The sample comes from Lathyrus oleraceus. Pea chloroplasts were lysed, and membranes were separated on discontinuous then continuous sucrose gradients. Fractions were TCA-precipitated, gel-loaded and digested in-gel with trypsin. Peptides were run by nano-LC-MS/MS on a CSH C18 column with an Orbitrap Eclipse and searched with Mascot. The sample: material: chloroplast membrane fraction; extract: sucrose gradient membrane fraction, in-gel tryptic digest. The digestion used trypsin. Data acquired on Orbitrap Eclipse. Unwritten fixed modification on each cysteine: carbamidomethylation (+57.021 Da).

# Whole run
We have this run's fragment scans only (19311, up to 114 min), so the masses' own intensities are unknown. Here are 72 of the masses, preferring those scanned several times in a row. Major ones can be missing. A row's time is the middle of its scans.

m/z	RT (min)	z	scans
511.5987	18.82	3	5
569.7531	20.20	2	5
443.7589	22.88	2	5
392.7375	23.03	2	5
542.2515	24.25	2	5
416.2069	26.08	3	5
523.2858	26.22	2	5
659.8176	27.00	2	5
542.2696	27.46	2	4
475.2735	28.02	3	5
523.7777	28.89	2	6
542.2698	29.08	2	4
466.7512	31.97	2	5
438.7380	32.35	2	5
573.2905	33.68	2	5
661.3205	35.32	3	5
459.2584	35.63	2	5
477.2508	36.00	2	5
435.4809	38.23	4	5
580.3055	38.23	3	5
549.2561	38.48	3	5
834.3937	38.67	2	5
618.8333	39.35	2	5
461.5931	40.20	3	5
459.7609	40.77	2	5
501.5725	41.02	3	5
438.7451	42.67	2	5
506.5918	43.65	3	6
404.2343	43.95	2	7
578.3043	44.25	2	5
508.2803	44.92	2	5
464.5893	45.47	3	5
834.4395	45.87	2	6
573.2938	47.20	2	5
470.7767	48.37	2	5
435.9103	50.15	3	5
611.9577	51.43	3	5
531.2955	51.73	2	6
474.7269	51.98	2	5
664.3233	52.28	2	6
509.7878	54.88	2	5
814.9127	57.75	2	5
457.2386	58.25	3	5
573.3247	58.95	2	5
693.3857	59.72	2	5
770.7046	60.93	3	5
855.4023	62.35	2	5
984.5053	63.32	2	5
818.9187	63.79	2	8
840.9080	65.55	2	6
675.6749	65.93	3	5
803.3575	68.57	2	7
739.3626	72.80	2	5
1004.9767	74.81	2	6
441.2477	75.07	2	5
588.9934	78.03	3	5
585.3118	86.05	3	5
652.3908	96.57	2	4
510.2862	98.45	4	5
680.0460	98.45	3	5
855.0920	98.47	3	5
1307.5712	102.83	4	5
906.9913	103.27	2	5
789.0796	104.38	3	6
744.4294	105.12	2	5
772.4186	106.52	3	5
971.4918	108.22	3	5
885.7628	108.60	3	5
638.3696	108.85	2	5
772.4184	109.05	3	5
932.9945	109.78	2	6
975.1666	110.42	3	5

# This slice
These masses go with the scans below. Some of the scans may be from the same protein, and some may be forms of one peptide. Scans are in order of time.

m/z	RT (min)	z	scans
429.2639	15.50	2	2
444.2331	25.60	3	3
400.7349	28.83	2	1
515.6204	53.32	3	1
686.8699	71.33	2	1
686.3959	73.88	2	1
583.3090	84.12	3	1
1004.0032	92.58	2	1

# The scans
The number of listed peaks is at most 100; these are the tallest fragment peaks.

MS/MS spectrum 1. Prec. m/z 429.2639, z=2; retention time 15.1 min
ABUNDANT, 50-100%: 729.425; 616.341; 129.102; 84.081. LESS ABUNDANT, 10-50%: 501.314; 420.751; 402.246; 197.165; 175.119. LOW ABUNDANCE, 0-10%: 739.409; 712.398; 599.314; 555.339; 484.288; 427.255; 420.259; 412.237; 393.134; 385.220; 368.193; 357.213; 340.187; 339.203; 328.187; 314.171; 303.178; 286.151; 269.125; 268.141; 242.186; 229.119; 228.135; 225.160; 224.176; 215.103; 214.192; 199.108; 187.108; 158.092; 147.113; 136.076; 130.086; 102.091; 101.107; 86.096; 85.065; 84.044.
Peptide call: KLDVVQR, 99%
Protein: Uncharacterized protein (KIW84_064008, A0A9D4WBJ9)
Matched peaks:
m/z 84.044: imm Q-17
m/z 84.081: imm K-17
m/z 86.096: imm L/I
m/z 101.107: a1
m/z 158.092: y1-17
m/z 175.119: y1
m/z 187.108: DV-28 internal
m/z 214.192: a2
m/z 215.103: DV internal
m/z 224.176: b2-18
m/z 225.160: b2-17
m/z 228.135: VQ internal
m/z 229.119: LD internal
m/z 242.186: b2
m/z 286.151: y2-17
m/z 303.178: y2
m/z 314.171: DVV internal
m/z 328.187: LDV internal
m/z 339.203: b3-18
m/z 340.187: b3-17
m/z 357.213: b3
m/z 385.220: y3-17
m/z 402.246: y3
m/z 420.259: p-18^2
m/z 420.751: p-17^2
m/z 427.255: LDVV internal
m/z 484.288: y4-17
m/z 501.314: y4
m/z 599.314: y5-17
m/z 616.341: y5
m/z 712.398: y6-17
m/z 729.425: y6

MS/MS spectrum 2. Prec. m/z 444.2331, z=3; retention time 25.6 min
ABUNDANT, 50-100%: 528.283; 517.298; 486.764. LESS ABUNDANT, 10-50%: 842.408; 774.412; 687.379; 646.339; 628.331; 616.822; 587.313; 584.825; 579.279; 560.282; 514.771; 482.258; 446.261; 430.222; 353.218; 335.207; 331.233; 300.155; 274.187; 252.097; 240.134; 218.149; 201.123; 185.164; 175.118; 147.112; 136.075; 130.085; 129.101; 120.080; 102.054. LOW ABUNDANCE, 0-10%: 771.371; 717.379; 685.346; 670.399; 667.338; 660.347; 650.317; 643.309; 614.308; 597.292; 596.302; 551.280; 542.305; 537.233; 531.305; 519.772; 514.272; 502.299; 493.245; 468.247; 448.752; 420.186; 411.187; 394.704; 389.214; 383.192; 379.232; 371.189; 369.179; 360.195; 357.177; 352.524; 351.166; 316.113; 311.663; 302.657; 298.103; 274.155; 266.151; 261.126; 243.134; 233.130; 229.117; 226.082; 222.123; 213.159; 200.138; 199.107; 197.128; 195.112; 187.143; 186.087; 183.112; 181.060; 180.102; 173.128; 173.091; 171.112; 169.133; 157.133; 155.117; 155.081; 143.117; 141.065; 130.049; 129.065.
Peptide call: EKIENAEADLAK, 99%
Protein: Uncharacterized protein (KIW84_064008, A0A9D4WBJ9)
Matched peaks:
m/z 102.054: a1
m/z 129.101: y1-18
m/z 130.085: y1-17
m/z 147.112: y1
m/z 200.138: y2-18
m/z 201.123: y2-17
m/z 218.149: y2
m/z 240.134: b2-18
m/z 298.103: EAD-18 internal
m/z 300.155: ADL internal
m/z 316.113: EAD internal
m/z 331.233: y3
m/z 353.218: b3-18
m/z 357.177: IEN internal
m/z 371.189: ADLA internal
m/z 446.261: y4
m/z 482.258: b4-18
m/z 517.298: y5
m/z 596.302: b5-18
m/z 597.292: b5-17
m/z 614.308: b5
m/z 628.331: y6-18
m/z 646.339: y6
m/z 667.338: b6-18
m/z 685.346: b6
m/z 717.379: y7

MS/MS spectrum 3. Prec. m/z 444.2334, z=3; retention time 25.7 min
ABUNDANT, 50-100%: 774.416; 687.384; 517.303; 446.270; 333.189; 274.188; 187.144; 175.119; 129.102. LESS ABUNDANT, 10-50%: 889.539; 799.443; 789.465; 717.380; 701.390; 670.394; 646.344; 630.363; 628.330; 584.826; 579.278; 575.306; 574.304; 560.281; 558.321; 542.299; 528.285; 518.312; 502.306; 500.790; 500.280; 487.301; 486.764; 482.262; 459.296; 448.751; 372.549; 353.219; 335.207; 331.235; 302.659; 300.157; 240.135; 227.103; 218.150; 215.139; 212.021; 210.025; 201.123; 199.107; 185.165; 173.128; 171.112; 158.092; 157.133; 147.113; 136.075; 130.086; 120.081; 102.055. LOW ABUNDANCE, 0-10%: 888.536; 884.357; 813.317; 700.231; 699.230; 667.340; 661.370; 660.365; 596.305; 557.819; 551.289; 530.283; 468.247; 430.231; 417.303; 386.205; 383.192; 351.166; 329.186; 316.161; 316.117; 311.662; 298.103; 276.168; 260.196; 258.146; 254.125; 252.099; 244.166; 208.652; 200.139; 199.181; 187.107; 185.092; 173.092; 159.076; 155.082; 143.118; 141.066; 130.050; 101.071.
The same precursor as scan 2 and at about the same time. Shared peaks include scan 2's y1, y2, y3, y4, y5, y6 and y7.
Peptide call: EKIENAEADLAK, 99%
Protein: Uncharacterized protein (KIW84_064008, A0A9D4WBJ9)
Matched peaks:
m/z 102.055: a1
m/z 129.102: y1-18
m/z 130.086: y1-17
m/z 147.113: y1
m/z 200.139: y2-18
m/z 201.123: y2-17
m/z 218.150: y2
m/z 240.135: b2-18
m/z 258.146: b2
m/z 298.103: EAD-18 internal
m/z 300.157: ADL internal
m/z 316.117: EAD internal
m/z 331.235: y3
m/z 353.219: b3-18
m/z 446.270: y4
m/z 482.262: b4-18
m/z 500.280: b4
m/z 517.303: y5
m/z 596.305: b5-18
m/z 628.330: y6-18
m/z 646.344: y6
m/z 667.340: b6-18
m/z 717.380: y7

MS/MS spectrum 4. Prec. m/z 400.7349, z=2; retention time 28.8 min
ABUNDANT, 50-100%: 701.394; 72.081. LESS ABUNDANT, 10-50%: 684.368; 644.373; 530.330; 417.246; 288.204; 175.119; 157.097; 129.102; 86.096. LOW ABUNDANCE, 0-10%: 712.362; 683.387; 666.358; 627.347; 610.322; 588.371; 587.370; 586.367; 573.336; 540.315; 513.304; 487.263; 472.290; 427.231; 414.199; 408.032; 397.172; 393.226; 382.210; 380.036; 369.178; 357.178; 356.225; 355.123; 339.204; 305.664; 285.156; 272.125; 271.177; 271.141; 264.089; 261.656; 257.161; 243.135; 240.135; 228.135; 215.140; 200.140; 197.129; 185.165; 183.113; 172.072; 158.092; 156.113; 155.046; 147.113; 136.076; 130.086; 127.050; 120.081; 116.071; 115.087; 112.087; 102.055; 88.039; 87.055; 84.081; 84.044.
Peptide call: VGNLELR, 99%
Protein: Uncharacterized protein (KIW84_064008, A0A9D4WBJ9)
Matched peaks:
m/z 72.081: imm V
m/z 84.044: imm E-18
m/z 86.096: imm L/I
m/z 87.055: imm N
m/z 102.055: imm E
m/z 112.087: imm R-17
m/z 129.102: a2
m/z 157.097: b2
m/z 158.092: y1-17
m/z 172.072: GN internal
m/z 175.119: y1
m/z 200.140: NL-28 internal
m/z 215.140: LE-28 internal
m/z 228.135: NL internal
m/z 243.135: LE internal
m/z 271.141: b3
m/z 271.177: y2-17
m/z 285.156: GNL internal
m/z 288.204: y2
m/z 357.178: NLE internal
m/z 414.199: GNLE internal
m/z 417.246: y3
m/z 513.304: y4-17
m/z 530.330: y4
m/z 627.347: y5-17
m/z 644.373: y5
m/z 683.387: y6-18
m/z 684.368: y6-17
m/z 701.394: y6

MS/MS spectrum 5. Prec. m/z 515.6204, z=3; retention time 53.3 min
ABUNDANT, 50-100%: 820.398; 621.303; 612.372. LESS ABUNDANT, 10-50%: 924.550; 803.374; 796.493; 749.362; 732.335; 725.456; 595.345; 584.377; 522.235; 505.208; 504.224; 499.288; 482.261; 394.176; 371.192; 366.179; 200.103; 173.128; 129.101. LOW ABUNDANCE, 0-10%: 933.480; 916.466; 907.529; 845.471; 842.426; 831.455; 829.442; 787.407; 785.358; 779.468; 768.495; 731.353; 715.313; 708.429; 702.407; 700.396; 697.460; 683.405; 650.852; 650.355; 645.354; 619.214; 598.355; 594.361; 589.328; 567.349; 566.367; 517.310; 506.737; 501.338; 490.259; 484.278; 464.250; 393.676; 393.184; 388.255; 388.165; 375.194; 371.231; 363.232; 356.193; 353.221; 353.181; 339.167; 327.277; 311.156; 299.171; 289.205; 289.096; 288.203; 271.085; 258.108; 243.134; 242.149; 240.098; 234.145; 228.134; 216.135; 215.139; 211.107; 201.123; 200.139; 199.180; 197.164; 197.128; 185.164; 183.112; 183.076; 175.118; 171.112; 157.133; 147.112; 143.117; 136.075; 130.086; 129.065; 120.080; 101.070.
Peptide call: KIEQLLAQVQCSK, 99%
Protein: Uncharacterized protein (KIW84_064008, A0A9D4WBJ9)
Matched peaks:
m/z 101.070: imm Q
m/z 129.101: y1-18
m/z 130.086: y1-17
m/z 147.112: y1
m/z 200.103: AQ internal
m/z 200.139: QV-28 internal
m/z 215.139: IE-28 internal
m/z 216.135: y2-18
m/z 228.134: QV internal
m/z 234.145: y2
m/z 240.098: EQ-18 internal
m/z 242.149: QL internal
m/z 243.134: IE internal
m/z 258.108: EQ internal
m/z 289.096: QC internal
m/z 299.171: AQV internal
m/z 311.156: y5^2
m/z 353.181: IEQ-18 internal
m/z 353.221: b3-18
m/z 356.193: QVQ internal
m/z 363.232: b6^2
m/z 366.179: y6-18^2
m/z 371.192: IEQ internal
m/z 371.231: b3
m/z 388.165: VQC internal
m/z 394.176: y3
m/z 482.261: b4-17
m/z 484.278: IEQL internal
m/z 499.288: b4
m/z 504.224: y4-18
m/z 505.208: y4-17
m/z 522.235: y4
m/z 584.377: a5
m/z 594.361: b5-18
m/z 595.345: b5-17
m/z 612.372: b5
m/z 621.303: y5
m/z 697.460: a6
m/z 708.429: b6-17
m/z 725.456: b6
m/z 731.353: y6-18
m/z 732.335: y6-17
m/z 749.362: y6
m/z 768.495: a7
m/z 779.468: b7-17
m/z 796.493: b7
m/z 803.374: y7-17
m/z 820.398: y7
m/z 907.529: b8-17
m/z 924.550: b8
m/z 933.480: y8

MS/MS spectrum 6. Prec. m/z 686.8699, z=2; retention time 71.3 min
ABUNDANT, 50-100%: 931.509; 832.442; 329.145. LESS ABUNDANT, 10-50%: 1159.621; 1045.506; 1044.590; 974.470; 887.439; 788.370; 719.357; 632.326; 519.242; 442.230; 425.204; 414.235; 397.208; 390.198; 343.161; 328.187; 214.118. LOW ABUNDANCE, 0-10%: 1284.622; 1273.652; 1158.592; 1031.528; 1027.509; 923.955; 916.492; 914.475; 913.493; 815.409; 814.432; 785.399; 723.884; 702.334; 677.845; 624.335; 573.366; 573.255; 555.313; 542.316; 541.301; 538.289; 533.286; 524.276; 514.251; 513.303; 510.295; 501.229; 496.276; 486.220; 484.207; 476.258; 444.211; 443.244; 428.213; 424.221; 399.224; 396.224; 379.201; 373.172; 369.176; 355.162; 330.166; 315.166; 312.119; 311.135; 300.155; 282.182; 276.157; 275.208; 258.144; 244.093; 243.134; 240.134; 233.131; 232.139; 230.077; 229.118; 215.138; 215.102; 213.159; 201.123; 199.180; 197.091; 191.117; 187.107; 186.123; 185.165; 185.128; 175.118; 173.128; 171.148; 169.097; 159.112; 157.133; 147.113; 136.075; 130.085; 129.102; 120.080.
Peptide call: VNDLVLSLENEK, 99%
Protein: Uncharacterized protein (KIW84_064008, A0A9D4WBJ9)
Matched peaks:
m/z 129.102: y1-18
m/z 130.085: y1-17
m/z 147.113: y1
m/z 173.128: LS-28 internal
m/z 185.165: LV-28 internal
m/z 186.123: a2
m/z 197.091: b2-17
m/z 201.123: LS internal
m/z 213.159: LV internal
m/z 214.118: b2
m/z 215.138: LE-28 internal
m/z 229.118: DL internal
m/z 230.077: ND internal
m/z 243.134: LE internal
m/z 244.093: EN internal
m/z 258.144: y2-18
m/z 276.157: y2
m/z 311.135: b3-18
m/z 312.119: b3-17
m/z 328.187: DLV internal
m/z 329.145: b3
m/z 330.166: SLE internal
m/z 343.161: NDL internal
m/z 373.172: y3-17
m/z 390.198: y3
m/z 414.235: a4
m/z 424.221: b4-18
m/z 425.204: b4-17
m/z 442.230: b4
m/z 444.211: SLEN internal
m/z 486.220: LENE internal
m/z 501.229: y4-18
m/z 513.303: a5
m/z 519.242: y4
m/z 524.276: b5-17
m/z 541.301: b5
m/z 632.326: y5
m/z 702.334: y6-17
m/z 719.357: y6
m/z 814.432: y7-18
m/z 815.409: y7-17
m/z 832.442: y7
m/z 913.493: y8-18
m/z 914.475: y8-17
m/z 931.509: y8
m/z 1044.590: y9
m/z 1159.621: y10
m/z 1273.652: y11

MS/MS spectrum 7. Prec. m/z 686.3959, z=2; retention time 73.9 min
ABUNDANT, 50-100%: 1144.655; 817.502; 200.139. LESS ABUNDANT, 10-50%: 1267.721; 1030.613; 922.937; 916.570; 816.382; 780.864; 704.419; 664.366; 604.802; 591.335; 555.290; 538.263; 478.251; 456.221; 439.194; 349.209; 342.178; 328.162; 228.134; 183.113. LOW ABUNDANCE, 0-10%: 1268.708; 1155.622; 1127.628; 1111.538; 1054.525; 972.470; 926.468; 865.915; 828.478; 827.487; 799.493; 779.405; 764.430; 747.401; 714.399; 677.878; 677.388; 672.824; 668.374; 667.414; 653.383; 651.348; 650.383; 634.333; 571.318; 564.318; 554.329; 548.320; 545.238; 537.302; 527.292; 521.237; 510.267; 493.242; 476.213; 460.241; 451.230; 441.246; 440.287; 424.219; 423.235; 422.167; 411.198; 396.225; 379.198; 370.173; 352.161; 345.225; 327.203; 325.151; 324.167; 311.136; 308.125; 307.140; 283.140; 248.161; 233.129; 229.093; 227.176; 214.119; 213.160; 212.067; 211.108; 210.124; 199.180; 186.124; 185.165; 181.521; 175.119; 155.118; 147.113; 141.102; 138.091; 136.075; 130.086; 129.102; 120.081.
Peptide call: NLNNVLLIETTK, 99%
Protein: Uncharacterized protein (KIW84_064008, A0A9D4WBJ9)
Matched peaks:
m/z 129.102: y1-18
m/z 130.086: y1-17
m/z 147.113: y1
m/z 185.165: VL-28 internal
m/z 186.124: NV-28 internal
m/z 199.180: LL-28 internal
m/z 200.139: a2
m/z 210.124: b2-18
m/z 211.108: b2-17
m/z 213.160: VL internal
m/z 214.119: NV internal
m/z 227.176: LL internal
m/z 228.134: b2
m/z 229.093: NN internal
m/z 248.161: y2
m/z 324.167: b3-18
m/z 325.151: b3-17
m/z 327.203: NVL internal
m/z 328.162: NNV internal
m/z 342.178: b3
m/z 349.209: y3
m/z 439.194: b4-17
m/z 440.287: NVLL internal
m/z 441.246: LNNV internal
m/z 456.221: b4
m/z 460.241: y4-18
m/z 478.251: y4
m/z 527.292: a5
m/z 538.263: b5-17
m/z 555.290: b5
m/z 564.318: y10-17^2
m/z 591.335: y5
m/z 651.348: b6-17
m/z 668.374: b6
m/z 677.388: p-18^2
m/z 677.878: p-17^2
m/z 704.419: y6
m/z 764.430: b7-17
m/z 799.493: y7-18
m/z 817.502: y7
m/z 916.570: y8
m/z 1030.613: y9
m/z 1127.628: y10-17
m/z 1144.655: y10

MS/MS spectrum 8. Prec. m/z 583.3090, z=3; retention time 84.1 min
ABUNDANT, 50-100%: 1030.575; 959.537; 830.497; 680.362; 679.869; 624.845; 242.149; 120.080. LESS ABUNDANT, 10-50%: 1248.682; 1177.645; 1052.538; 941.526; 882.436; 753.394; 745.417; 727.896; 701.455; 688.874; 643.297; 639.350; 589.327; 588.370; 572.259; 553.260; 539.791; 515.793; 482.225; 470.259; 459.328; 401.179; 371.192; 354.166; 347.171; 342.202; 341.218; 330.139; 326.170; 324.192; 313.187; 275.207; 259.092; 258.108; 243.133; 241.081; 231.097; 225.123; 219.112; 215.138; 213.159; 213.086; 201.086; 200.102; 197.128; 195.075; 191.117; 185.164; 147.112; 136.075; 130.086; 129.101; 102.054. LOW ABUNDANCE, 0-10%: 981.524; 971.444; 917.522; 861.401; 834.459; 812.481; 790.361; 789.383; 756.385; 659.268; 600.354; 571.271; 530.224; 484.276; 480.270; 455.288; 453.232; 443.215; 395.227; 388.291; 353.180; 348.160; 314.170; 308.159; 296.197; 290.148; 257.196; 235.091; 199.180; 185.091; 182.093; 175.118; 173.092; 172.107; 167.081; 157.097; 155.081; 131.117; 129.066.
Peptide call: EEIQAFAEELEAIKK, 99%
Protein: Uncharacterized protein (KIW84_064008, A0A9D4WBJ9)
Matched peaks:
m/z 102.054: a1
m/z 120.080: imm F
m/z 129.101: y1-18
m/z 130.086: y1-17
m/z 147.112: y1
m/z 172.107: QA-28 internal
m/z 173.092: AE-28 internal
m/z 191.117: AF-28 internal
m/z 200.102: QA internal
m/z 201.086: AE internal
m/z 215.138: EI-28 internal
m/z 219.112: AF internal
m/z 225.123: EI-18 internal
m/z 231.097: a2
m/z 241.081: b2-18
m/z 242.149: IQ internal
m/z 243.133: EI internal
m/z 257.196: y2-18
m/z 259.092: b2
m/z 275.207: y2
m/z 290.148: AFA internal
m/z 313.187: IQA internal
m/z 314.170: LEA internal
m/z 347.171: QAF internal
m/z 353.180: EIQ-18 internal
m/z 354.166: b3-18
m/z 371.192: EIQ internal
m/z 388.291: y3
m/z 443.215: AEEL internal
m/z 459.328: y4
m/z 480.270: y8^2
m/z 482.225: b4-18
m/z 515.793: y9^2
m/z 553.260: b5-18
m/z 571.271: b5
m/z 588.370: y5
m/z 589.327: y10^2
m/z 624.845: y11^2
m/z 679.869: y12-18^2
m/z 680.362: y12-17^2
m/z 688.874: y12^2
m/z 701.455: y6
m/z 745.417: y13^2
m/z 789.383: b7
m/z 812.481: y7-18
m/z 830.497: y7
m/z 941.526: y8-18
m/z 959.537: y8
m/z 1030.575: y9
m/z 1177.645: y10
m/z 1248.682: y11
Looks chimeric with: IGIENPFTFK [z=2] - y3 395.227, y5 639.350, y6 753.394, y7 882.436, y9 1052.538

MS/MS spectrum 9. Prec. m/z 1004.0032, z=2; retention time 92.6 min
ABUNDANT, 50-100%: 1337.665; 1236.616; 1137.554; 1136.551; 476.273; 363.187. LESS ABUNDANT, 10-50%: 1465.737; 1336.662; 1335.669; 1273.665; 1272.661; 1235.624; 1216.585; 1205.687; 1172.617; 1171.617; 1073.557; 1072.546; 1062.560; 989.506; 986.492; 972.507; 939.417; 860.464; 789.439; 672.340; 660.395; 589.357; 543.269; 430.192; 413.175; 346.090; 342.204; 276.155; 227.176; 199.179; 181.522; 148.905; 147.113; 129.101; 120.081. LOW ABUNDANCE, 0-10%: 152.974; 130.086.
Peptide call: LLDSNQTVM[Oxidation]EAEALISEK, 99%
Protein: Uncharacterized protein (KIW84_064008, A0A9D4WBJ9)
Matched peaks:
m/z 129.101: y1-18
m/z 130.086: y1-17
m/z 147.113: y1
m/z 199.179: a2
m/z 227.176: b2
m/z 276.155: y2
m/z 342.204: b3
m/z 363.187: y3
m/z 430.192: LDSN internal
m/z 476.273: y4
m/z 543.269: b5
m/z 589.357: y5
m/z 660.395: y6
m/z 789.439: y7
m/z 860.464: y8
m/z 972.507: y9-17
m/z 989.506: y9
m/z 1072.546: y10-64
m/z 1073.557: y10-64 M+1
m/z 1136.551: y10
m/z 1137.554: y10 M+1
m/z 1171.617: y11-64
m/z 1235.624: y11
m/z 1272.661: y12-64
m/z 1336.662: y12

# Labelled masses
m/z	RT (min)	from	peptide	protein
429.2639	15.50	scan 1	KLDVVQR	Uncharacterized protein (A0A9D4WBJ9)
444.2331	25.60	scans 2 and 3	EKIENAEADLAK	Uncharacterized protein (A0A9D4WBJ9)
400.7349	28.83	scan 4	VGNLELR	Uncharacterized protein (A0A9D4WBJ9)
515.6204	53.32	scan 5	KIEQLLAQVQCSK	Uncharacterized protein (A0A9D4WBJ9)
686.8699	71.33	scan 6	VNDLVLSLENEK	Uncharacterized protein (A0A9D4WBJ9)
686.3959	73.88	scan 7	NLNNVLLIETTK	Uncharacterized protein (A0A9D4WBJ9)
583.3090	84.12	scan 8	EEIQAFAEELEAIKK	Uncharacterized protein (A0A9D4WBJ9)
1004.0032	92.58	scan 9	LLDSNQTVM[Oxidation]EAEALISEK	Uncharacterized protein (A0A9D4WBJ9)

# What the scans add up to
- Scans 1, 2, 3, 4, 5, 6, 7, 8 and 9: 8 peptides of Uncharacterized protein (KIW84_064008, A0A9D4WBJ9). These scans cover residues 38-49, 57-74, 121-132, 281-287, 442-454, 478-484, 518-529 and 617-631 of its 686 residues.